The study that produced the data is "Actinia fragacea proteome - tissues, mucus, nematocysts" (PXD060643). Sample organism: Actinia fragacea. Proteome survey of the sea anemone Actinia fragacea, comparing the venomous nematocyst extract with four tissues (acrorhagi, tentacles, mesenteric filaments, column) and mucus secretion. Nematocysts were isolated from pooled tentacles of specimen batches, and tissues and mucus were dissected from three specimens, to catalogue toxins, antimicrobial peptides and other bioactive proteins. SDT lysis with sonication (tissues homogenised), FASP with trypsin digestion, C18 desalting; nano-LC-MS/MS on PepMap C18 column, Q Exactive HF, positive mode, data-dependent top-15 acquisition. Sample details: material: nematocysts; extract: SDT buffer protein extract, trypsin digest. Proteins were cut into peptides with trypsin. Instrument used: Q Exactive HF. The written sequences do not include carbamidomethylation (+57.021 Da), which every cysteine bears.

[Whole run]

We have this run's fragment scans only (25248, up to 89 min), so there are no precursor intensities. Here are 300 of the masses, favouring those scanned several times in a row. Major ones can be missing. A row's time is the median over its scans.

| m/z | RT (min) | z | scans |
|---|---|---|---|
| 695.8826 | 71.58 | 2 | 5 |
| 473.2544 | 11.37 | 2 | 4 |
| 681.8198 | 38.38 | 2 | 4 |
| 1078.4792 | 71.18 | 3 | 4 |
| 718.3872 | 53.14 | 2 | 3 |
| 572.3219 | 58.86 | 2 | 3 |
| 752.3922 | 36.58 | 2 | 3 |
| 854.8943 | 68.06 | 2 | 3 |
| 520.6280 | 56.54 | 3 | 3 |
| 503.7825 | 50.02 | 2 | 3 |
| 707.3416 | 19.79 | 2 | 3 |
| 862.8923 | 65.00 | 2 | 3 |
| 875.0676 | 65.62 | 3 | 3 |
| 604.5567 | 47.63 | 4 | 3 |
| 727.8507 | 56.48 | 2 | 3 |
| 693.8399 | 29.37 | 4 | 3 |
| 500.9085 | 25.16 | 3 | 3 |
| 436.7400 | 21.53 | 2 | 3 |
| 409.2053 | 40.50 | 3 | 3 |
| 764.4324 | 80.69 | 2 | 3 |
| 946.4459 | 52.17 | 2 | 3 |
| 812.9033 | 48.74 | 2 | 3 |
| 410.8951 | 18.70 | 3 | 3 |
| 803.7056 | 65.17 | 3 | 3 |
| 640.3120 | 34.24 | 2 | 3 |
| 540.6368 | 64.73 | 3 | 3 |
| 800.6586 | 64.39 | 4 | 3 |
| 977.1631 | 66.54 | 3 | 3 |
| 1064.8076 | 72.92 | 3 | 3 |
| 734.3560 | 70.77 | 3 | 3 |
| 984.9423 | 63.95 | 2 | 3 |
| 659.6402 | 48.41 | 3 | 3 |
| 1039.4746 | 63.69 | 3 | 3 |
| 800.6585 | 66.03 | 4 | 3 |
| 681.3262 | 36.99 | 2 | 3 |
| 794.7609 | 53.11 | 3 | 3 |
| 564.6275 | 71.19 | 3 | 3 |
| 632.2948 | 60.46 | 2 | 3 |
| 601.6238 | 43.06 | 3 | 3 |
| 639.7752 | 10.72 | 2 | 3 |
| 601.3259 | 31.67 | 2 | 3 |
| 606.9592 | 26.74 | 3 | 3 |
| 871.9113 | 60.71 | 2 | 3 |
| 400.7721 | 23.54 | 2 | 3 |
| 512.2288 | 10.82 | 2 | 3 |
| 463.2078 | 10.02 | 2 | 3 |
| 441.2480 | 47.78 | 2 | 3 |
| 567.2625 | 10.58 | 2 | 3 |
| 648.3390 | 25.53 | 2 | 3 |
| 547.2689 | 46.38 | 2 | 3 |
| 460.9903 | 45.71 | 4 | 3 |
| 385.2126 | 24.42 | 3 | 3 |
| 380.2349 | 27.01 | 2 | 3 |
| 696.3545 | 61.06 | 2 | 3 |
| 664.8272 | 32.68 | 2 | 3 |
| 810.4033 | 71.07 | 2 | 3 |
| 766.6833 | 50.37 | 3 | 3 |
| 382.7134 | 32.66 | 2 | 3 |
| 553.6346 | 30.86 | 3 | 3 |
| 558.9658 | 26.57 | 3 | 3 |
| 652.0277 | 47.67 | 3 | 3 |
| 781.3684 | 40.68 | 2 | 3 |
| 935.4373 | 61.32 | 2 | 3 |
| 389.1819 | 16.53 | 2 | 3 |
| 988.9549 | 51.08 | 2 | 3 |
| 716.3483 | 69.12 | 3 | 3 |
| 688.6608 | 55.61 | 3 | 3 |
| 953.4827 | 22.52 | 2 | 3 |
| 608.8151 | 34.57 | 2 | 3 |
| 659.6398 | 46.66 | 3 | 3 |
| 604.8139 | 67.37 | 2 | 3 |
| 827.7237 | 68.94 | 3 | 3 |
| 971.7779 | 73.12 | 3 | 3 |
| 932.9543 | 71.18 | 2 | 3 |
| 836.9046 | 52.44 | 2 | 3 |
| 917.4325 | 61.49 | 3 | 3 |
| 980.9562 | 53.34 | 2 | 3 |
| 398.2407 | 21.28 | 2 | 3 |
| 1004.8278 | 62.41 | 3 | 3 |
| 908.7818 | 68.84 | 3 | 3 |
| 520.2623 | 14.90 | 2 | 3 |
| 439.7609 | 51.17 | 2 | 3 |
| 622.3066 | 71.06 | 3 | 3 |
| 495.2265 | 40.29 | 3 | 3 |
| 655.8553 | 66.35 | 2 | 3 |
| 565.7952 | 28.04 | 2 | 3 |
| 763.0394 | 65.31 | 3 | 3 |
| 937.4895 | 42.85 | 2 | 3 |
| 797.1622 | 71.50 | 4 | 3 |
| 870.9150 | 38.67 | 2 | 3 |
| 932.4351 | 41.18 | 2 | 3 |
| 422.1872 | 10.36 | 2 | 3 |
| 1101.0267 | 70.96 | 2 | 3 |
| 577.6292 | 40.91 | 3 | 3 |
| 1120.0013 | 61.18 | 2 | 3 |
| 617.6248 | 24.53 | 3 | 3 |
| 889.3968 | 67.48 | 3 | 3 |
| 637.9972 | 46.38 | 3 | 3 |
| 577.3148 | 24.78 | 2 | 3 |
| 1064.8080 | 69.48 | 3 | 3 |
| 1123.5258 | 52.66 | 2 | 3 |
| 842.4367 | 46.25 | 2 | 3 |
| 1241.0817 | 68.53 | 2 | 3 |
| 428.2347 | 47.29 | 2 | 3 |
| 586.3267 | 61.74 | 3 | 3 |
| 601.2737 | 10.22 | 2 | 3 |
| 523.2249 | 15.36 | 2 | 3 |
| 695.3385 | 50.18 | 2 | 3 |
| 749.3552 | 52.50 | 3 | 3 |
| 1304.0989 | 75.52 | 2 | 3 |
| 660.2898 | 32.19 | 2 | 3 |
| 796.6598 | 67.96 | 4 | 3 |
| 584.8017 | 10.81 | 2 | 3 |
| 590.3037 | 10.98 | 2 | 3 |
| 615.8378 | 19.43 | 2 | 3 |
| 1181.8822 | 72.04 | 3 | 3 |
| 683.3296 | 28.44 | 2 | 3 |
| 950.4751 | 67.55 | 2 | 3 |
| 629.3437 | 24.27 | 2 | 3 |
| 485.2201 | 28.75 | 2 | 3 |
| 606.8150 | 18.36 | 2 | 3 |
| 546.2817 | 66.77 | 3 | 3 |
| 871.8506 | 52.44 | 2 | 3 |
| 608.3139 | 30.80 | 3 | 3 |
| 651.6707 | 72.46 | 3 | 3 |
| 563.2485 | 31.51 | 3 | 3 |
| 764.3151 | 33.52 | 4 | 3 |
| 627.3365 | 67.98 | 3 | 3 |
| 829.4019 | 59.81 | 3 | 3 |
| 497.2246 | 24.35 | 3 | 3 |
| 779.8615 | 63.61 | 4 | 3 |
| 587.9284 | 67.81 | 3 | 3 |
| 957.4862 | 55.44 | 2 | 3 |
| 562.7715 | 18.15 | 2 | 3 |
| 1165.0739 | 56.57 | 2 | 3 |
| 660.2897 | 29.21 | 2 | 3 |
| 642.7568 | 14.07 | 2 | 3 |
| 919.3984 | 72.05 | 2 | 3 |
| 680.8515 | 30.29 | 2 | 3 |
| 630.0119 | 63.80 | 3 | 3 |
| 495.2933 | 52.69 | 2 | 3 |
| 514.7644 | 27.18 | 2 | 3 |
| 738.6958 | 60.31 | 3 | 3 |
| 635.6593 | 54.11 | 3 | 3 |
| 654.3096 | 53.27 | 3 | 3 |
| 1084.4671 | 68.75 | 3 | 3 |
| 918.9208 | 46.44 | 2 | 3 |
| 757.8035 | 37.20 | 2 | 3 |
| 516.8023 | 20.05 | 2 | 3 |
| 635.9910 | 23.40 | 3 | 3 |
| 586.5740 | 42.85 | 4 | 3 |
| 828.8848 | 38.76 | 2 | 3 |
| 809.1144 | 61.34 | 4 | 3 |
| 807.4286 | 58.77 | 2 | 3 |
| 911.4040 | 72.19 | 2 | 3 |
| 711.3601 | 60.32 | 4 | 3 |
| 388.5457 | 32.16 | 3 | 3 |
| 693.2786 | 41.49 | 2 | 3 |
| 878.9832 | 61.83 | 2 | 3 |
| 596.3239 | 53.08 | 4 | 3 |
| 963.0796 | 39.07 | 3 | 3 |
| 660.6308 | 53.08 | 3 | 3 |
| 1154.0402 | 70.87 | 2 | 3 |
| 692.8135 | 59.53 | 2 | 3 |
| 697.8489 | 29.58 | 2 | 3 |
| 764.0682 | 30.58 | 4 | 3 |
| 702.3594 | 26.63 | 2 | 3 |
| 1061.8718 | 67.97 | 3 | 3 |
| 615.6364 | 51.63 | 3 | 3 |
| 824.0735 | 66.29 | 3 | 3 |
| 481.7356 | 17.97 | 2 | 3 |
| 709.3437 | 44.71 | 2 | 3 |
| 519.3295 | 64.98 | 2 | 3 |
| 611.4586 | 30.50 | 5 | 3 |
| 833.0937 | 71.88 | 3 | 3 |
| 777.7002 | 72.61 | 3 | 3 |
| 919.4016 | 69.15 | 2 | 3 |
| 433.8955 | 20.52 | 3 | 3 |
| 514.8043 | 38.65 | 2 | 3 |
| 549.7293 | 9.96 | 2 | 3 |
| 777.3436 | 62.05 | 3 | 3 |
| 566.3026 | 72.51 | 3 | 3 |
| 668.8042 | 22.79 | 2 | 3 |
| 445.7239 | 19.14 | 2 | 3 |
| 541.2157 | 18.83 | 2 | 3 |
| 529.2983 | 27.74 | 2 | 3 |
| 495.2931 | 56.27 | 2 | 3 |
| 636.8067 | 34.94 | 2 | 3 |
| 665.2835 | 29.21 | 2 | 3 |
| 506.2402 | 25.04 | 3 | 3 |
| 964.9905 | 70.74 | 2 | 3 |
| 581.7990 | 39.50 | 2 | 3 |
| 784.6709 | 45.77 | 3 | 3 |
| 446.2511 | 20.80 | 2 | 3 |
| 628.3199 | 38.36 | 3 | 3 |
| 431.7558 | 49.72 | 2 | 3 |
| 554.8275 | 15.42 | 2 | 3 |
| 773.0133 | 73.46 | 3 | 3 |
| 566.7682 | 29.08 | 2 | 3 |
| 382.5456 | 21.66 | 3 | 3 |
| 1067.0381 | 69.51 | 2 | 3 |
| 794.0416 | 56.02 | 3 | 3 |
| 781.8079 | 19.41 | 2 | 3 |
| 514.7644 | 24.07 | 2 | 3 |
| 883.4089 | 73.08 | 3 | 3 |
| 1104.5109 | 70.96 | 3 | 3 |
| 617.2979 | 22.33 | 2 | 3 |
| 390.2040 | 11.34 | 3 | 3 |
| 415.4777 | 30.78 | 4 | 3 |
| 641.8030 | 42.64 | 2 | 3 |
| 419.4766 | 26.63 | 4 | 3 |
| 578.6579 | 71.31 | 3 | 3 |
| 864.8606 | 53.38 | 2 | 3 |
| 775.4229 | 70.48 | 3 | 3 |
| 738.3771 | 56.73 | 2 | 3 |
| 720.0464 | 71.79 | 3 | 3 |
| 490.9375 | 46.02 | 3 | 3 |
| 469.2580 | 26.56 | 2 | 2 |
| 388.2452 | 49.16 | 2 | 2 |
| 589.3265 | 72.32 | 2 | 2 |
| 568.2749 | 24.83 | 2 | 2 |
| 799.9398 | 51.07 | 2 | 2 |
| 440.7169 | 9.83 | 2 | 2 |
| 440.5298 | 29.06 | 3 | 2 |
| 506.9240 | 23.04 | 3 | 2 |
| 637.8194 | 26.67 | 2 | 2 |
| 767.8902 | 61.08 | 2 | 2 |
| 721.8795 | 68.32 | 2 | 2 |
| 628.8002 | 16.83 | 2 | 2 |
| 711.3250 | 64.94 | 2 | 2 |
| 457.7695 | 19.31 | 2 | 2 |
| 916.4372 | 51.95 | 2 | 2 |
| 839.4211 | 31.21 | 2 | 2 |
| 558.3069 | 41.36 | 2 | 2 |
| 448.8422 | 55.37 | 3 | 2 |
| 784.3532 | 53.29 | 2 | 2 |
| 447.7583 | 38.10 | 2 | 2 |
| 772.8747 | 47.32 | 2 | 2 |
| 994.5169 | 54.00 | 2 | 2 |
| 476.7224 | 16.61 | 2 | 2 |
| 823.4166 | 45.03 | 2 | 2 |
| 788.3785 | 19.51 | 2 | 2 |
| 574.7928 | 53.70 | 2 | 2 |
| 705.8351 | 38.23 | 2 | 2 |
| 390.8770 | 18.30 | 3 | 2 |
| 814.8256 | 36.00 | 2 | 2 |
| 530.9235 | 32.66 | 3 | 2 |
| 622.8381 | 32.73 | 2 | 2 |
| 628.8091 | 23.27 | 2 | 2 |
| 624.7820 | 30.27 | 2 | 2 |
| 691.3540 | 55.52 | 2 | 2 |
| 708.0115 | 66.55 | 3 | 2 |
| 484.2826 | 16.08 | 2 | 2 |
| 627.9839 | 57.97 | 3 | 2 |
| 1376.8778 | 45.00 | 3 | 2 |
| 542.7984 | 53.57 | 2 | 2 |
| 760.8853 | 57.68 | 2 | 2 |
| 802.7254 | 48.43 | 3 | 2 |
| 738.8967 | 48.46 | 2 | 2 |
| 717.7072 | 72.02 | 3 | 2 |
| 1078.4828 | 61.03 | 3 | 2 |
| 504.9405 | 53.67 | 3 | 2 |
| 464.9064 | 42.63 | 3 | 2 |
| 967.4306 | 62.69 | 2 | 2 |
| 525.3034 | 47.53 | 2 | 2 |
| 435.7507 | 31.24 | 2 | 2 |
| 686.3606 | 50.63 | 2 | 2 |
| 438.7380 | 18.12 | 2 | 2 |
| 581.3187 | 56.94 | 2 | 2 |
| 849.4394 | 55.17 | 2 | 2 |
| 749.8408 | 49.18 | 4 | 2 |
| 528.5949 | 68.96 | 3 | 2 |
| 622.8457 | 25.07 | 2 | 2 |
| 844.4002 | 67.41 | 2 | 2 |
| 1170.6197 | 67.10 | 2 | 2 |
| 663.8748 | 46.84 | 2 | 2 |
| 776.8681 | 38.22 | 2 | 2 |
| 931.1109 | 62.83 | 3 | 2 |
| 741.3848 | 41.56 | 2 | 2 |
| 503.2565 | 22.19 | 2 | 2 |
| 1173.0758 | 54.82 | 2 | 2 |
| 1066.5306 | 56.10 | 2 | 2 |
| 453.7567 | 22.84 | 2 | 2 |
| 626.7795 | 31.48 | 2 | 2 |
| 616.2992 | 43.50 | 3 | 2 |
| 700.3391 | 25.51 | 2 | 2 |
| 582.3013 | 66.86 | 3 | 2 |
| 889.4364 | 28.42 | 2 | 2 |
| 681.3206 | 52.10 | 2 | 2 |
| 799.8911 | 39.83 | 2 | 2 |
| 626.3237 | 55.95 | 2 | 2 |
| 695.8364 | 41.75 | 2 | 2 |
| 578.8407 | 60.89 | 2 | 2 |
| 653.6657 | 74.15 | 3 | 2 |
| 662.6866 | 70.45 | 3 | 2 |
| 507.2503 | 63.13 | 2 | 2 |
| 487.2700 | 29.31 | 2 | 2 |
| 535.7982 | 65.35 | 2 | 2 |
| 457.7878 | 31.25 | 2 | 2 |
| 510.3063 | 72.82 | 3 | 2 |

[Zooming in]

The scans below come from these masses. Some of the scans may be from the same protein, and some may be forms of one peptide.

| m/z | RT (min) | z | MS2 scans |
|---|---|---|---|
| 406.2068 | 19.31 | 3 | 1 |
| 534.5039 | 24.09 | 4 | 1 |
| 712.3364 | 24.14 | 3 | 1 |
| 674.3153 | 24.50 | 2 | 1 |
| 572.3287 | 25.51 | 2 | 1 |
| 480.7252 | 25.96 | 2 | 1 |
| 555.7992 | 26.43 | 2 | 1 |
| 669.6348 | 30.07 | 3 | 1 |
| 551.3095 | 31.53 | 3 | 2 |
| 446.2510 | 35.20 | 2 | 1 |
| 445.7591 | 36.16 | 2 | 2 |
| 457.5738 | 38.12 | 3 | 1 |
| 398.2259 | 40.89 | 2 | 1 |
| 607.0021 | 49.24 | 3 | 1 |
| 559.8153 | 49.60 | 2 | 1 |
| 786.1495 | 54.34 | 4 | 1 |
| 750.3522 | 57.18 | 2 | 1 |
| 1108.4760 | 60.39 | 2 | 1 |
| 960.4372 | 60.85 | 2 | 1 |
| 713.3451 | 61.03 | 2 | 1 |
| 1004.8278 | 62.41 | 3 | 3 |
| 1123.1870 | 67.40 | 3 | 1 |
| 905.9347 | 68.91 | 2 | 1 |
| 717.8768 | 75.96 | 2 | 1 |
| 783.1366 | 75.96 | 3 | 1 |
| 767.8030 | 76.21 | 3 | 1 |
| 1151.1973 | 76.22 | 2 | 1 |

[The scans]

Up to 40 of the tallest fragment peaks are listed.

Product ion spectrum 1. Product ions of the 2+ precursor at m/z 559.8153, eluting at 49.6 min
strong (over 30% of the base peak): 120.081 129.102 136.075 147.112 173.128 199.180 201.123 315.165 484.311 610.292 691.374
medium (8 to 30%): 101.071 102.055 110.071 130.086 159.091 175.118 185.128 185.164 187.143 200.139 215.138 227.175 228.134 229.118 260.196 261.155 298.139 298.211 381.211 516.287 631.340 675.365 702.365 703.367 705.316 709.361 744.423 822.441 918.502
Putative peptide: SLNLPAAASFK (prob. 99%)
Source protein: Bifunctional purine biosynthesis protein ATIC (LOC116304669, A0A6P8ITK9, Actinia tenebrosa)
Labelled peaks: 120.081 is immonium F, 173.128 is a2, 129.102 is y1-18, 691.374 is y7, 147.112 is y1, 201.123 is b2, 315.165 is b3, 130.086 is y1-17, 228.134 is internal LN, 200.139 is internal LN-28, 918.502 is y9, 298.139 is b3-17, 381.211 is y3

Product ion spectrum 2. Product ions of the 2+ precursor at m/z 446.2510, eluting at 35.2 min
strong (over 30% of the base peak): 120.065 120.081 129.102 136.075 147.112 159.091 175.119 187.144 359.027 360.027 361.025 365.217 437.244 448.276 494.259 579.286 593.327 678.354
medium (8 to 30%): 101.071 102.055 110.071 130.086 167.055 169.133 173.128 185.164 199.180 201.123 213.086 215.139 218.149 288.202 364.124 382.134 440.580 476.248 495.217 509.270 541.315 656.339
Putative peptide: QGLVEFAK (prob. 99%)
Source protein: Bifunctional purine biosynthesis protein ATIC (LOC116304669, A0A6P8ITK9, Actinia tenebrosa)
Labelled peaks: 120.081 is immonium F, 129.102 is y1-18, 147.112 is y1, 494.259 is y4, 365.217 is y3, 437.244 is precursor-18^2, 593.327 is y5, 218.149 is y2, 102.055 is immonium E, 509.270 is b5-18, 130.086 is y1-17, 201.123 is y2-17, 101.071 is a1, 476.248 is y4-18, 656.339 is b6-18

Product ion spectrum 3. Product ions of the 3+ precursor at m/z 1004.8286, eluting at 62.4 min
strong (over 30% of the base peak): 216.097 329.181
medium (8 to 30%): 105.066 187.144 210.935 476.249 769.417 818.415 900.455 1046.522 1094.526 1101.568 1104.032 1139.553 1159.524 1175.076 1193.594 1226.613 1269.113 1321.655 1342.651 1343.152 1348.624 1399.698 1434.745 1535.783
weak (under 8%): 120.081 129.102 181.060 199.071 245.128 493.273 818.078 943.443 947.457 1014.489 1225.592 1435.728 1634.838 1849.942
Putative peptide: SQIFSTAADNQNTVTIQVFEGERPMTK (prob. 99%)
Source protein: Endoplasmic reticulum chaperone BIP (LOC116298213, A0A6P8IAZ2, Actinia tenebrosa)
Labelled peaks: 216.097 is b2, 329.181 is b3, 818.415 is y7, 1321.655 is y11, 1535.783 is y13, 1094.526 is y9, 1343.152 is y24^2 13C, 1269.113 is b23^2, 1193.594 is y10, 476.249 is b4, 1175.076 is y21^2, 1139.553 is y20^2, 1046.522 is y18^2, 1342.651 is y24^2, 1104.032 is y19^2, 1434.745 is y12, 947.457 is y8, 120.081 is immonium F, 1225.592 is y22^2, 199.071 is b2-17, 1849.942 is y16, 1634.838 is y14, 129.102 is y1-18

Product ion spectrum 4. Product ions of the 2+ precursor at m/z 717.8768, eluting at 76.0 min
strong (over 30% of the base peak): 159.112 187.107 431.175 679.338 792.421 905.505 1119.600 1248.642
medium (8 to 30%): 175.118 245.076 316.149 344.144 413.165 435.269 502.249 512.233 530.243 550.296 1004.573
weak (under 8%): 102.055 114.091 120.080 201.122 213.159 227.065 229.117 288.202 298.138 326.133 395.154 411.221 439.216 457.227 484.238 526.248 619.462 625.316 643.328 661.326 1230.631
Putative peptide: SVEDVLIEDFIR (prob. 99%)
Source protein: Plasma membrane calcium-transporting ATPase 3-like (LOC116307619, A0A6P8J2D2, Actinia tenebrosa)
Labelled peaks: 905.505 is y7, 159.112 is a2, 792.421 is y6, 187.107 is b2, 679.338 is y5, 1248.642 is y10, 1119.600 is y9, 431.175 is b4, 1004.573 is y8, 435.269 is y3, 550.296 is y4, 344.144 is internal VED, 245.076 is internal ED, 175.118 is y1, 413.165 is b4-18, 316.149 is b3, 512.233 is b5-18, 530.243 is b5, 502.249 is a5, 298.138 is b3-18, 1230.631 is y10-18, 102.055 is immonium E, 326.133 is internal VED-18, 229.117 is internal VE, 213.159 is internal VL, 457.227 is internal EDVL, 227.065 is internal ED-18, 288.202 is y2, 201.122 is internal VE-28, 643.328 is b6, 625.316 is b6-18, 120.080 is immonium F, 661.326 is y5-18

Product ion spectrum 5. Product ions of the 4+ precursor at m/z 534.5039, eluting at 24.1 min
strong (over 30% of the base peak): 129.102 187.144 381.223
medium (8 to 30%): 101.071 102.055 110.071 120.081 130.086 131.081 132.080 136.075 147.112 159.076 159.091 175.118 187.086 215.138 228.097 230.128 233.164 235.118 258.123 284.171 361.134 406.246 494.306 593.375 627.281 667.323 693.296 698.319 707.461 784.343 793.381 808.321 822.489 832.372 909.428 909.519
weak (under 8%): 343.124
Putative peptide: TIAWMDKNHEASTEDMKK (prob. 90%)
Source protein: Endoplasmic reticulum chaperone BIP (LOC116298213, A0A6P8IAZ2, Actinia tenebrosa)
Labelled peaks: 187.144 is a2, 129.102 is y1-18, 147.112 is y1, 215.138 is b2, 110.071 is immonium H, 832.372 is y14^2, 102.055 is immonium E, 159.091 is immonium W, 130.086 is y1-17, 406.246 is y3, 909.428 is y8

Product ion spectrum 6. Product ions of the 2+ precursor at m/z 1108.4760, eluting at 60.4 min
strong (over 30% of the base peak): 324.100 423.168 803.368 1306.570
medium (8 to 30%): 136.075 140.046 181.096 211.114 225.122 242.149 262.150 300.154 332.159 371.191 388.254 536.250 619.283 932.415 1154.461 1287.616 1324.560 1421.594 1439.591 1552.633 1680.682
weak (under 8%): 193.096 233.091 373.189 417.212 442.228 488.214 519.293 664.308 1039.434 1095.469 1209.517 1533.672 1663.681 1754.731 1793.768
Putative peptide: YCVLQMDPNYEPSPMESR (prob. 99%)
Source protein: Bifunctional purine biosynthesis protein ATIC (LOC116304669, A0A6P8ITK9, Actinia tenebrosa)
Labelled peaks: 1306.570 is y11, 803.368 is y7, 324.100 is b2, 423.168 is b3, 136.075 is immonium Y, 1421.594 is y12, 619.283 is y5, 1552.633 is y13, 932.415 is y8, 242.149 is internal LQ, 536.250 is b4, 262.150 is y2, 1680.682 is y14, 664.308 is b5, 1209.517 is y10, 1095.469 is y9, 1793.768 is y15, 373.189 is internal CVL, 488.214 is internal LQMD, 1663.681 is y14-17

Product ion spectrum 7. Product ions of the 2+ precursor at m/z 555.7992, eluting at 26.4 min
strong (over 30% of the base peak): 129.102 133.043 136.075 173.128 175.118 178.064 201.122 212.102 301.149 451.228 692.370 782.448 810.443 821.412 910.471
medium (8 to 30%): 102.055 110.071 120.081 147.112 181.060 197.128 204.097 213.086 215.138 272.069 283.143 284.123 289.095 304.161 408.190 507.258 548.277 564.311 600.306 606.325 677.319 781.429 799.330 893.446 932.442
Putative peptide: unassigned

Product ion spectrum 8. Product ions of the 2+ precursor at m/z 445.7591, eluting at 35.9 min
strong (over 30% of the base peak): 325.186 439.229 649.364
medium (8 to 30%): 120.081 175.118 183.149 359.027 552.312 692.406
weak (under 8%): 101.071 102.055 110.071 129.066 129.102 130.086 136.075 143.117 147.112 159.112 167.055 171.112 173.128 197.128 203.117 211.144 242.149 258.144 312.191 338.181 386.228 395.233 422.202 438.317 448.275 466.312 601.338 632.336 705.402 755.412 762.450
Putative peptide: GALPITYR (prob. 90%)
Source protein: glutamate carboxypeptidase II (LOC116287417, A0A6P8HBS9, Actinia tenebrosa)
Labelled peaks: 649.364 is y5, 325.186 is y5^2, 439.229 is y3, 552.312 is y4, 183.149 is internal LP-28, 175.118 is y1, 211.144 is internal LP, 129.066 is b2, 242.149 is b3, 101.071 is a2, 136.075 is immonium Y, 632.336 is y5-17, 762.450 is y6, 422.202 is y3-17, 312.191 is internal PIT, 338.181 is y2

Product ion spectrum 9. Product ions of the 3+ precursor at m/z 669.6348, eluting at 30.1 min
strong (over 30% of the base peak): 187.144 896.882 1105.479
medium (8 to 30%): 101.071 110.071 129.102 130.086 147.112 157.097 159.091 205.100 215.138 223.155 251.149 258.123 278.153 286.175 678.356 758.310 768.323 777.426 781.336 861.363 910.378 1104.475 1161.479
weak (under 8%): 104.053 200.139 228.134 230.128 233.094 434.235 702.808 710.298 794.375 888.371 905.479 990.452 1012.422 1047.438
Against scan 5, the neutral mass is about 128.10 Da lighter. The peaks in common include that scan's b2 and y1. Shifted by that mass, divided by the ion's charge: that scan's y8 to 781.336 (y7 here), y14^2 to 768.323 (y13^2 here).
Putative peptide: TIAWMDKNHEASTEDMK (prob. 99%)
Source protein: Endoplasmic reticulum chaperone BIP (LOC116298213, A0A6P8IAZ2, Actinia tenebrosa)
Labelled peaks: 187.144 is a2, 896.882 is y15^2, 215.138 is b2, 278.153 is y2, 129.102 is y1-18, 110.071 is immonium H, 147.112 is y1, 258.123 is internal AW, 768.323 is y13^2, 781.336 is y7, 861.363 is y14^2, 159.091 is immonium W, 286.175 is b3, 130.086 is y1-17, 1161.479 is y10, 910.378 is y8, 888.371 is y15-17^2, 1047.438 is y9, 230.128 is internal AW-28, 702.808 is y12^2, 710.298 is y6, 104.053 is immonium M

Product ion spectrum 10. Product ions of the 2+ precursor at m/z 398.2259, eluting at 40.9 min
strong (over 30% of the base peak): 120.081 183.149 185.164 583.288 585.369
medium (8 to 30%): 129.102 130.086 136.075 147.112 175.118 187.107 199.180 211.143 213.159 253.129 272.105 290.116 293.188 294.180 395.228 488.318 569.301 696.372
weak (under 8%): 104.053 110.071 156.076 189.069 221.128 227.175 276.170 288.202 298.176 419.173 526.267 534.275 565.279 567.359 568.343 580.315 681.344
Putative peptide: VLGMTFK (prob. 99%)
Source protein: Bifunctional purine biosynthesis protein ATIC (LOC116304669, A0A6P8ITK9, Actinia tenebrosa)
Labelled peaks: 583.288 is y5, 185.164 is a2, 120.081 is immonium F, 696.372 is y6, 294.180 is y2, 129.102 is y1-18, 147.112 is y1, 395.228 is y3, 290.116 is internal GMT, 272.105 is internal GMT-18, 130.086 is y1-17, 213.159 is b2, 276.170 is y2-18, 104.053 is immonium M, 526.267 is y4, 565.279 is y5-18, 189.069 is internal GM

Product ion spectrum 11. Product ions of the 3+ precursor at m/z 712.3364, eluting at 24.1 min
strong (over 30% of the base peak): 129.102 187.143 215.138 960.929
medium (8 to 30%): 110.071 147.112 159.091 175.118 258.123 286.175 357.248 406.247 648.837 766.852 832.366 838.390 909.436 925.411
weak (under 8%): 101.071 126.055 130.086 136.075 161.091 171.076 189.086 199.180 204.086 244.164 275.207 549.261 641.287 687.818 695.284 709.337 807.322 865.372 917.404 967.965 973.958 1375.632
The same neutral mass as scan 5, at another charge and at about the same time. Shared peaks include that scan's b2, y1, y3, y8 and y14^2.
Putative peptide: TIAWMDKNHEASTEDMKK (prob. 99%)
Source protein: Endoplasmic reticulum chaperone BIP (LOC116298213, A0A6P8IAZ2, Actinia tenebrosa)
Labelled peaks: 187.143 is a2, 129.102 is y1-18, 960.929 is y16^2, 215.138 is b2, 925.411 is y15^2, 147.112 is y1, 909.436 is y8, 258.123 is internal AW, 832.366 is y14^2, 406.247 is y3, 159.091 is immonium W, 286.175 is b3, 110.071 is immonium H, 838.390 is y7, 766.852 is y13^2, 130.086 is y1-17, 549.261 is b9^2, 275.207 is y2, 865.372 is b15^2, 171.076 is internal ST-18, 161.091 is internal ST-28, 189.086 is internal ST, 709.337 is y12^2

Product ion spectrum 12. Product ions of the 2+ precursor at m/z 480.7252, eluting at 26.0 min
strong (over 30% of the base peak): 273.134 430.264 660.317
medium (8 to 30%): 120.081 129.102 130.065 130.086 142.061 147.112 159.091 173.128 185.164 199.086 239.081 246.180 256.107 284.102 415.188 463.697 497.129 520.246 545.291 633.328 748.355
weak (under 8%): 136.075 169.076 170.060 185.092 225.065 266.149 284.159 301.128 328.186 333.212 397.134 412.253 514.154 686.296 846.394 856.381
Putative peptide: NWDDPSVK (prob. 99%)
Source protein: Endoplasmic reticulum chaperone BIP (LOC116298213, A0A6P8IAZ2, Actinia tenebrosa)
Labelled peaks: 430.264 is y4, 273.134 is a2, 660.317 is y6, 159.091 is immonium W, 147.112 is y1, 129.102 is y1-18, 415.188 is y7-17^2, 545.291 is y5, 130.086 is y1-17, 246.180 is y2, 284.102 is b2-17, 412.253 is y4-18, 266.149 is internal PSV-18, 846.394 is y7, 333.212 is y3, 185.092 is internal PS, 284.159 is internal PSV, 301.128 is b2, 514.154 is b4-17

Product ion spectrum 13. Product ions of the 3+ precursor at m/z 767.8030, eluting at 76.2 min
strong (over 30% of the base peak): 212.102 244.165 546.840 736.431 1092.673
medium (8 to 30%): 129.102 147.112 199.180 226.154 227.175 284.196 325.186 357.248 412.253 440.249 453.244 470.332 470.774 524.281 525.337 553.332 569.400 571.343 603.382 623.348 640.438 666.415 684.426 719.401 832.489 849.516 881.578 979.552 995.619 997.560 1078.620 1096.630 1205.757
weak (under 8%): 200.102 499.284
Putative peptide: LLGSVTIAQGGVLPNIQAVLLPK (prob. 99%)
Source protein: a variant or close relative of Histone H2A (LOC116292558, A0A6P8HLE3, Actinia tenebrosa)
Labelled peaks: 1092.673 is y10, 244.165 is y2, 546.840 is y10^2, 212.102 is internal PN, 199.180 is a2, 325.186 is internal LPN, 623.348 is internal PNIQAV, 357.248 is y3, 997.560 is b11, 453.244 is internal PNIQ, 640.438 is y6, 227.175 is b2, 524.281 is internal PNIQA, 881.578 is y8, 470.332 is y4, 995.619 is y9, 1096.630 is b12, 553.332 is b6-18, 979.552 is b11-18, 666.415 is b7-18, 603.382 is y11^2, 1078.620 is b12-18, 1205.757 is y11, 129.102 is y1-18, 684.426 is b7, 571.343 is b6, 284.196 is b3, 412.253 is internal IQAV, 226.154 is y2-18, 147.112 is y1, 569.400 is y5, 200.102 is internal AQ

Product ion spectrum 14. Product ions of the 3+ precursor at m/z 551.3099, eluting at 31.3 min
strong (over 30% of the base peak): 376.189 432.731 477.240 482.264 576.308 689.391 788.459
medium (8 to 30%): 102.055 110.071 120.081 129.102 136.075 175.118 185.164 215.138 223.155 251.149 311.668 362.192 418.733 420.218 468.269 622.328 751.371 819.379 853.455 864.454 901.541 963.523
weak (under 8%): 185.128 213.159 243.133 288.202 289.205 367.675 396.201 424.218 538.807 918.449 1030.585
Putative peptide: KNEIHEIVLVGGSTR (prob. 99%)
Source protein: Endoplasmic reticulum chaperone BIP (LOC116298213, A0A6P8IAZ2, Actinia tenebrosa)
Labelled peaks: 477.240 is y5, 576.308 is y6, 376.189 is b6^2, 689.391 is y7, 432.731 is b7^2, 482.264 is b8^2, 788.459 is y8, 751.371 is b6, 110.071 is immonium H, 311.668 is b5^2, 963.523 is b8, 622.328 is b5, 185.164 is internal IV-28, 251.149 is internal IH, 864.454 is b7, 175.118 is y1, 215.138 is internal EI-28, 420.218 is y4, 223.155 is internal IH-28, 102.055 is immonium E, 901.541 is y9, 213.159 is internal IV, 367.675 is b6-17^2, 538.807 is b9^2, 243.133 is internal EI, 1030.585 is y10, 424.218 is b7-17^2

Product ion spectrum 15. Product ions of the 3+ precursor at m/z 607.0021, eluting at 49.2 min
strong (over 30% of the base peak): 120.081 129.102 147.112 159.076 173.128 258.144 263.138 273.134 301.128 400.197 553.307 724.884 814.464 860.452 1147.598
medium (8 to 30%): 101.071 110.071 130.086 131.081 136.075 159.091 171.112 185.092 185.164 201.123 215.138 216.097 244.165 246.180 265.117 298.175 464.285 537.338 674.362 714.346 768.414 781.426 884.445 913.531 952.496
Putative peptide: TGVLTTVSSLPMKEEVK (prob. 99%)
Source protein: Plasma membrane calcium-transporting ATPase 3-like (LOC116307619, A0A6P8J2D2, Actinia tenebrosa)
Labelled peaks: 860.452 is y7, 258.144 is b3, 159.076 is b2, 1147.598 is y10, 129.102 is y1-18, 147.112 is y1, 724.884 is y13^2, 130.086 is y1-17, 246.180 is y2, 298.175 is internal SLP, 714.346 is internal PMKEEV, 781.426 is y14^2, 674.362 is y12^2, 131.081 is a2

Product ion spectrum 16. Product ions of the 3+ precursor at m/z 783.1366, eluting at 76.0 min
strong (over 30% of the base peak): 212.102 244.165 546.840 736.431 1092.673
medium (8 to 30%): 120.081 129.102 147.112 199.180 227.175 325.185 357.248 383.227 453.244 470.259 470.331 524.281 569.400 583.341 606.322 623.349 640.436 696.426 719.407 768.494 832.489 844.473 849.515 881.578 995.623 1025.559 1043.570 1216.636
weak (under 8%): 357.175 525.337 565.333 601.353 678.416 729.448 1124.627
Putative peptide: LLSSVTISQGGVIPNIQAVLLPK (prob. 99%)
Source protein: a variant or close relative of Histone H2A (LOC116292558, A0A6P8HLE3, Actinia tenebrosa)
Labelled peaks: 1092.673 is y10, 244.165 is y2, 546.840 is y10^2, 212.102 is internal PN, 199.180 is a2, 623.349 is internal PNIQAV, 227.175 is b2, 768.494 is y7, 524.281 is internal PNIQA, 325.185 is internal IPN, 453.244 is internal PNIQ, 357.248 is y3, 696.426 is b7-18, 881.578 is y8, 583.341 is b6-18, 640.436 is y6, 147.112 is y1, 1043.570 is b11, 129.102 is y1-18, 1025.559 is b11-18, 995.623 is y9, 383.227 is b4-18, 569.400 is y5, 470.331 is y4, 1124.627 is b12-18, 601.353 is b6

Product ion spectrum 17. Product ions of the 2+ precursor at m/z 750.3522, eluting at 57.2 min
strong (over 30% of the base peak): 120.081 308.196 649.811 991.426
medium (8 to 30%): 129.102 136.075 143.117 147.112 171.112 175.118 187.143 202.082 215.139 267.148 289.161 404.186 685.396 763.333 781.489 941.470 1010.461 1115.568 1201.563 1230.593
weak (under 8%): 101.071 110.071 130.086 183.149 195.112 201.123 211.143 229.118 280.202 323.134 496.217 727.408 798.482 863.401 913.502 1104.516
Putative peptide: SNPPLPMPFDDNR (prob. 99%)
Source protein: NADH dehydrogenase [ubiquinone] 1 beta subcomplex subunit 8, mitochondrial-like (LOC116288201, A0A6P8HE19, Actinia tenebrosa)
Labelled peaks: 649.811 is y11^2, 991.426 is y8, 120.081 is immonium F, 308.196 is internal PPL, 1201.563 is y10, 289.161 is y2, 202.082 is b2, 763.333 is y6, 175.118 is y1, 404.186 is y3, 496.217 is y8^2, 1104.516 is y9, 183.149 is internal PL-28, 211.143 is internal PL, 195.112 is internal PP

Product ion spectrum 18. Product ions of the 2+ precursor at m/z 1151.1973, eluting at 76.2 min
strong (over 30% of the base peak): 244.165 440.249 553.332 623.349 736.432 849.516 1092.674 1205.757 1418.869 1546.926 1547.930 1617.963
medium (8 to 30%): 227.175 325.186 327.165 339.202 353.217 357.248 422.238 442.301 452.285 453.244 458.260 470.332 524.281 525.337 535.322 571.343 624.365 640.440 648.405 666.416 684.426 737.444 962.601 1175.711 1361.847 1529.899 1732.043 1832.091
The same neutral mass as scan 13, in a different charge state and at about the same time. The peaks in common include scan 13's b6, b7, y2, y3, y4, y6, y10 and y11.
Putative peptide: LLGSVTIAQGGVLPNIQAVLLPK (prob. 99%)
Source protein: a variant or close relative of Histone H2A (LOC116292558, A0A6P8HLE3, Actinia tenebrosa)
Labelled peaks: 1092.674 is y10, 1418.869 is y14, 244.165 is y2, 1617.963 is y16, 553.332 is b6-18, 1205.757 is y11, 1547.930 is y15 13C, 623.349 is internal PNIQAV, 1546.926 is y15, 1361.847 is y13, 453.244 is internal PNIQ, 666.416 is b7-18, 571.343 is b6, 357.248 is y3, 1529.899 is y15-17, 524.281 is internal PNIQA, 353.217 is b4-18, 452.285 is b5-18, 470.332 is y4, 227.175 is b2, 684.426 is b7, 325.186 is internal LPN, 640.440 is y6

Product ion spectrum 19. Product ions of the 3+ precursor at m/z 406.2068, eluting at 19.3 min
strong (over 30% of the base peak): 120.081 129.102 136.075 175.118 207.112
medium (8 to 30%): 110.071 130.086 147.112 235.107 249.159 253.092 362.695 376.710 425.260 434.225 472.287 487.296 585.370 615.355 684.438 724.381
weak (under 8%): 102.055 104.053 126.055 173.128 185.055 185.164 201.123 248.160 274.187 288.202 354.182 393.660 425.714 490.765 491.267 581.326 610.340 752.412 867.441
Putative peptide: ESYINGQHLR (prob. 99%)
Source protein: Plasma membrane calcium-transporting ATPase 3-like (LOC116307619, A0A6P8J2D2, Actinia tenebrosa)
Labelled peaks: 136.075 is immonium Y, 175.118 is y1, 110.071 is immonium H, 724.381 is y6, 362.695 is y6^2, 425.260 is y3, 610.340 is y5, 288.202 is y2, 102.055 is a1, 354.182 is y6-17^2

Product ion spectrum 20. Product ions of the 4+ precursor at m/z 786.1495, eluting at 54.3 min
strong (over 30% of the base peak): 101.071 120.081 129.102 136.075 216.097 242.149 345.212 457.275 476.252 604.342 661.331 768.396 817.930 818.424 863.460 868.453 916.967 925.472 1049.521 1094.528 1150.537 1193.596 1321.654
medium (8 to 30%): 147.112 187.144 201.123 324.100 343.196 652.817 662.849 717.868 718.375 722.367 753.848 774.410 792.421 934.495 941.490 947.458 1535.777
Putative peptide: KSQIFSTAADNQNTVTIQVFEGERPMTK via the M+1 peak (prob. 98%)
Source protein: Endoplasmic reticulum chaperone BIP (LOC116298213, A0A6P8IAZ2, Actinia tenebrosa)
Labelled peaks: 768.396 is y13^2, 818.424 is y7, 1094.528 is y9, 120.081 is immonium F, 925.472 is y16^2, 863.460 is b8, 101.071 is immonium Q, 817.930 is y14^2, 1049.521 is b10, 129.102 is y1-18, 1193.596 is y10, 1321.654 is y11, 457.275 is b4, 216.097 is internal SQ, 604.342 is b5, 868.453 is y15^2, 661.331 is y11^2, 476.252 is y4, 242.149 is internal QI, 916.967 is y16-17^2, 792.421 is b7, 947.458 is y8, 147.112 is y1, 934.495 is b9, 718.375 is y12^2 13C, 774.410 is b7-18, 1535.777 is y13, 717.868 is y12^2, 201.123 is internal TV, 652.817 is y11-17^2, 343.196 is internal TIQ

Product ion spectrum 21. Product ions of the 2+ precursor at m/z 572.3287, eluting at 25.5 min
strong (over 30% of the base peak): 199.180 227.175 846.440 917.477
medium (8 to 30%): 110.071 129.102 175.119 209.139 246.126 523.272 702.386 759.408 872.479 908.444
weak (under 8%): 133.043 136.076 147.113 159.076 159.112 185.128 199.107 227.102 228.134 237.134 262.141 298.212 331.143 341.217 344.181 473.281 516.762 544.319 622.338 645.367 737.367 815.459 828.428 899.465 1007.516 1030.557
Putative peptide: LIASGGTANAIR (prob. 99%)
Source protein: Bifunctional purine biosynthesis protein ATIC (LOC116304669, A0A6P8ITK9, Actinia tenebrosa)
Labelled peaks: 917.477 is y10, 199.180 is a2, 846.440 is y9, 227.175 is b2, 759.408 is y8, 702.386 is y7, 175.119 is y1, 298.212 is b3, 544.319 is y5, 899.465 is y10-18, 473.281 is y4, 159.076 is internal AS, 645.367 is y6, 828.428 is y9-18, 185.128 is internal IA, 1030.557 is y11

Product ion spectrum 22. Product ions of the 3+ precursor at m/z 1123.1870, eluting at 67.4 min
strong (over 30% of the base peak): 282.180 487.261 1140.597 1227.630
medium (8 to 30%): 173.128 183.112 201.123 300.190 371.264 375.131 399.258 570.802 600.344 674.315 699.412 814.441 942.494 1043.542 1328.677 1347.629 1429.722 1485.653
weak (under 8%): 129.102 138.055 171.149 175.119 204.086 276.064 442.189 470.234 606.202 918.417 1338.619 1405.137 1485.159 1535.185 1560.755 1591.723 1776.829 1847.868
Putative peptide: VTVVCDPDDYDKIVSEMSASPTQ[Deamidated]EVLPDTR (prob. 75%); else other (prob. 25%)
Source protein: Bifunctional purine biosynthesis protein ATIC (LOC116304669, A0A6P8ITK9, Actinia tenebrosa), if the peptide is right
Labelled peaks: 282.180 is b3-18, 1347.629 is y24^2, 300.190 is b3, 201.123 is b2, 1485.653 is y26^2 13C, 183.112 is b2-18, 399.258 is b4, 375.131 is internal VCD, 371.264 is a4, 674.315 is b6, 173.128 is a2, 1338.619 is y24-18^2, 175.119 is y1, 1847.868 is y17, 1485.159 is y26^2, 1405.137 is y25^2, 470.234 is y4-18, 606.202 is internal PDDYD, 918.417 is b16^2

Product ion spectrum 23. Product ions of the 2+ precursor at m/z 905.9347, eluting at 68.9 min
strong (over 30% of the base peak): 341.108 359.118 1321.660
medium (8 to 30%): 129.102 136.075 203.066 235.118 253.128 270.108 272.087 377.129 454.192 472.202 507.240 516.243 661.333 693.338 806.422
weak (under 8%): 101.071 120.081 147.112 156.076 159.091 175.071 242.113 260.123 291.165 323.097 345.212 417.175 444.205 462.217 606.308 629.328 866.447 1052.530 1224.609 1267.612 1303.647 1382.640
Putative peptide: DSSSIPGDFVLSVSESGK (prob. 99%)
Source protein: Crk-like protein isoform X1 (LOC116308624, A0A6P8J5J2, Actinia tenebrosa)
Labelled peaks: 1321.660 is y13, 359.118 is b4-18, 203.066 is b2, 806.422 is y8, 693.338 is y7, 472.202 is b5-18, 661.333 is y13^2, 272.087 is b3-18, 377.129 is b4, 516.243 is internal PGDFV, 507.240 is y5, 270.108 is internal PGD, 129.102 is y1-18, 1224.609 is y12, 417.175 is internal PGDF, 606.308 is y6, 629.328 is internal PGDFVL, 120.081 is immonium F, 175.071 is a2, 291.165 is y3, 1303.647 is y13-18, 147.112 is y1

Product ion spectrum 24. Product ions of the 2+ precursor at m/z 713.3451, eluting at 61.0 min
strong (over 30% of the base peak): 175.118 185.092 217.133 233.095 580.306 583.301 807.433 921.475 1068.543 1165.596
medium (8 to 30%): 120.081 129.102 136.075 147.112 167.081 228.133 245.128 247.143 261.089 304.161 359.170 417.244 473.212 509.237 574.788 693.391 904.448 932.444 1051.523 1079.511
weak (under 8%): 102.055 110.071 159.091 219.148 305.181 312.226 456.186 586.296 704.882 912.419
Putative peptide: EMPFNNLYLER (prob. 99%)
Source protein: NADH dehydrogenase [ubiquinone] 1 beta subcomplex subunit 8, mitochondrial-like (LOC116288201, A0A6P8HE19, Actinia tenebrosa)
Labelled peaks: 921.475 is y7, 1165.596 is y9, 583.301 is y9^2, 217.133 is internal PF-28, 1068.543 is y8, 233.095 is a2, 580.306 is y4, 807.433 is y6, 175.118 is y1, 245.128 is internal PF, 417.244 is y3, 693.391 is y5, 359.170 is internal PFN, 136.075 is immonium Y, 574.788 is y9-17^2, 120.081 is immonium F, 261.089 is b2, 228.133 is internal NL, 1051.523 is y8-17, 304.161 is y2, 904.448 is y7-17, 473.212 is internal PFNN, 586.296 is internal PFNNL, 102.055 is a1

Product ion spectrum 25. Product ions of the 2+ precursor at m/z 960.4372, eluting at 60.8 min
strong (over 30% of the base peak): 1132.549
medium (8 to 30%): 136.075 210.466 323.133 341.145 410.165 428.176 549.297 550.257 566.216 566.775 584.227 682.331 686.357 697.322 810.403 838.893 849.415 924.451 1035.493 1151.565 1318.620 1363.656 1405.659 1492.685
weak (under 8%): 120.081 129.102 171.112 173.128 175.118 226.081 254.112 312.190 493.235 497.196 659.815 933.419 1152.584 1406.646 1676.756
Putative peptide: [Acetyl]-SNPSSSWPWYHSSLSR (prob. 99%)
Source protein: Crk-like protein isoform X1 (LOC116308624, A0A6P8J5J2, Actinia tenebrosa)
Labelled peaks: 1132.549 is y9, 686.357 is y6, 428.176 is b4, 341.145 is b3, 1318.620 is y10, 838.893 is y14^2, 566.775 is y9^2, 549.297 is y5, 1405.659 is y11, 1492.685 is y12, 849.415 is y7, 323.133 is b3-18, 136.075 is immonium Y, 410.165 is b4-18, 584.227 is b6-18, 1035.493 is y8, 226.081 is b2-18, 497.196 is b5-18, 175.118 is y1, 1676.756 is y14, 659.815 is y10^2

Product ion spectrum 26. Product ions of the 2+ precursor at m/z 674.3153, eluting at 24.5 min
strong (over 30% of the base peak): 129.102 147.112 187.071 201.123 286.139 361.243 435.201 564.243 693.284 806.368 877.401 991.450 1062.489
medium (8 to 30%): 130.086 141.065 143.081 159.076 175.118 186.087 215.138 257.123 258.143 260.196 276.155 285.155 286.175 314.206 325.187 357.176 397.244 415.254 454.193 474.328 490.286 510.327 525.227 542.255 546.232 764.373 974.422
Putative peptide: GEVANAIEECQK (prob. 99%)
Source protein: Plasma membrane calcium-transporting ATPase 3-like (LOC116307619, A0A6P8J2D2, Actinia tenebrosa)
Labelled peaks: 187.071 is b2, 693.284 is y5, 806.368 is y6, 286.139 is b3, 991.450 is y8, 129.102 is y1-18, 877.401 is y7, 1062.489 is y9, 435.201 is y3, 564.243 is y4, 147.112 is y1, 258.143 is a3, 454.193 is b5-17, 159.076 is a2, 546.232 is y4-18, 257.123 is internal ANA, 285.155 is internal VAN, 357.176 is b4, 186.087 is internal AN, 525.227 is b6-17, 542.255 is b6, 130.086 is y1-17, 974.422 is y8-17

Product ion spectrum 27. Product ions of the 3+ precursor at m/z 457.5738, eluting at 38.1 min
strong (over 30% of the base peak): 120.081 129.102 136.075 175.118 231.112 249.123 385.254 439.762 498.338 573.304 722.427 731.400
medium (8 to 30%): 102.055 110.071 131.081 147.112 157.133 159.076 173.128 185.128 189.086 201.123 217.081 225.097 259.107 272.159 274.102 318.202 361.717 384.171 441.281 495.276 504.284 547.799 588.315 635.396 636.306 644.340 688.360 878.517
Putative peptide: EFSEGVSHIPLR (prob. 99%)
Source protein: Bifunctional purine biosynthesis protein ATIC (LOC116304669, A0A6P8ITK9, Actinia tenebrosa)
Labelled peaks: 385.254 is y3, 120.081 is immonium F, 175.118 is y1, 722.427 is y6, 439.762 is y8^2, 498.338 is y4, 249.123 is a2, 110.071 is immonium H, 547.799 is y10^2, 361.717 is y6^2, 189.086 is internal SE-28, 635.396 is y5, 495.276 is y9-18^2, 102.055 is a1, 318.202 is y5^2, 217.081 is internal SE, 878.517 is y8, 274.102 is internal SEG, 259.107 is b2-18, 225.097 is internal SH, 504.284 is y9^2

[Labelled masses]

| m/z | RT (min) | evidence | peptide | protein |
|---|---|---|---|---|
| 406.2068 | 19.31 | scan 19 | ESYINGQHLR | Plasma membrane calcium-transporting ATPase 3-like (A0A6P8J2D2) |
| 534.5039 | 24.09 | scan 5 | TIAWMDKNHEASTEDMKK | Endoplasmic reticulum chaperone BIP (A0A6P8IAZ2) |
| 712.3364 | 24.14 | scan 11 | TIAWMDKNHEASTEDMKK | Endoplasmic reticulum chaperone BIP (A0A6P8IAZ2) |
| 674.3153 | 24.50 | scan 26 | GEVANAIEECQK | Plasma membrane calcium-transporting ATPase 3-like (A0A6P8J2D2) |
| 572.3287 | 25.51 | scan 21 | LIASGGTANAIR | Bifunctional purine biosynthesis protein ATIC (A0A6P8ITK9) |
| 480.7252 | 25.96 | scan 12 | NWDDPSVK | Endoplasmic reticulum chaperone BIP (A0A6P8IAZ2) |
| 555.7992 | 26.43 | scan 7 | no label | - |
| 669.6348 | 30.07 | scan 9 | TIAWMDKNHEASTEDMK | Endoplasmic reticulum chaperone BIP (A0A6P8IAZ2) |
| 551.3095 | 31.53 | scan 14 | KNEIHEIVLVGGSTR | Endoplasmic reticulum chaperone BIP (A0A6P8IAZ2) |
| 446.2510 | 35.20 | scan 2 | QGLVEFAK | Bifunctional purine biosynthesis protein ATIC (A0A6P8ITK9) |
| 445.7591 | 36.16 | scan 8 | GALPITYR | glutamate carboxypeptidase II (A0A6P8HBS9) |
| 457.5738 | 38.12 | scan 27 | EFSEGVSHIPLR | Bifunctional purine biosynthesis protein ATIC (A0A6P8ITK9) |
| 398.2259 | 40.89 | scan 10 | VLGMTFK | Bifunctional purine biosynthesis protein ATIC (A0A6P8ITK9) |
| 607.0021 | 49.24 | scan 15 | TGVLTTVSSLPMKEEVK | Plasma membrane calcium-transporting ATPase 3-like (A0A6P8J2D2) |
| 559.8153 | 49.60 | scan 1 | SLNLPAAASFK | Bifunctional purine biosynthesis protein ATIC (A0A6P8ITK9) |
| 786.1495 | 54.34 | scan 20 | KSQIFSTAADNQNTVTIQVFEGERPMTK via the M+1 peak | Endoplasmic reticulum chaperone BIP (A0A6P8IAZ2) |
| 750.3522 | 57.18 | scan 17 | SNPPLPMPFDDNR | NADH dehydrogenase [ubiquinone] 1 beta subcomplex subunit 8, mitochondrial-like (A0A6P8HE19) |
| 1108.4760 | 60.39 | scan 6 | YCVLQMDPNYEPSPMESR | Bifunctional purine biosynthesis protein ATIC (A0A6P8ITK9) |
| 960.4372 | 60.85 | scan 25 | [Acetyl]-SNPSSSWPWYHSSLSR | Crk-like protein isoform X1 (A0A6P8J5J2) |
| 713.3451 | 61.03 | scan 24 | EMPFNNLYLER | NADH dehydrogenase [ubiquinone] 1 beta subcomplex subunit 8, mitochondrial-like (A0A6P8HE19) |
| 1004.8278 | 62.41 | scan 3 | SQIFSTAADNQNTVTIQVFEGERPMTK | Endoplasmic reticulum chaperone BIP (A0A6P8IAZ2) |
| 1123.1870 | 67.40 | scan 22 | VTVVCDPDDYDKIVSEMSASPTQ[Deamidated]EVLPDTR (uncertain) | Bifunctional purine biosynthesis protein ATIC (A0A6P8ITK9), if the peptide is right |
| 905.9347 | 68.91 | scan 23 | DSSSIPGDFVLSVSESGK | Crk-like protein isoform X1 (A0A6P8J5J2) |
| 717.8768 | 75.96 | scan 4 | SVEDVLIEDFIR | Plasma membrane calcium-transporting ATPase 3-like (A0A6P8J2D2) |
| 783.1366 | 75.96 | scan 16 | LLSSVTISQGGVIPNIQAVLLPK | a variant or close relative of Histone H2A (A0A6P8HLE3) |
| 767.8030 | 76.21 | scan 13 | LLGSVTIAQGGVLPNIQAVLLPK | a variant or close relative of Histone H2A (A0A6P8HLE3) |
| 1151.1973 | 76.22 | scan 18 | LLGSVTIAQGGVLPNIQAVLLPK | a variant or close relative of Histone H2A (A0A6P8HLE3) |

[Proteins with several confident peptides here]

- Scans 1, 2, 6, 10, 21 and 27: 6 peptides of Bifunctional purine biosynthesis protein ATIC (LOC116304669, A0A6P8ITK9, Actinia tenebrosa). These scans cover residues 19-26, 35-46, 200-211, 260-270, 366-383 and 478-484 of its 597 residues. Scan 22 may belong here too.
- Scans 3, 5, 9, 11, 12, 14 and 20: 6 peptides of Endoplasmic reticulum chaperone BIP (LOC116298213, A0A6P8IAZ2, Actinia tenebrosa). These scans cover residues 110-117, 360-374, 454-481 and 608-625 of its 669 residues.
- Scans 4, 15, 19 and 26: 4 peptides of Plasma membrane calcium-transporting ATPase 3-like (LOC116307619, A0A6P8J2D2, Actinia tenebrosa). These scans cover residues 395-421, 646-657 and 834-845 of its 1278 residues.
- Scans 13, 16 and 18: 2 peptides of Histone H2A (LOC116292558, A0A6P8HLE3, Actinia tenebrosa) or of its close relatives.
- Scans 17 and 24: 2 peptides of NADH dehydrogenase [ubiquinone] 1 beta subcomplex subunit 8, mitochondrial-like (LOC116288201, A0A6P8HE19, Actinia tenebrosa). These scans cover residues 40-52 and 156-166 of its 188 residues.
- Scans 23 and 25: 2 peptides of Crk-like protein isoform X1 (LOC116308624, A0A6P8J5J2, Actinia tenebrosa). These scans cover residues 2-17 and 36-53 of its 265 residues.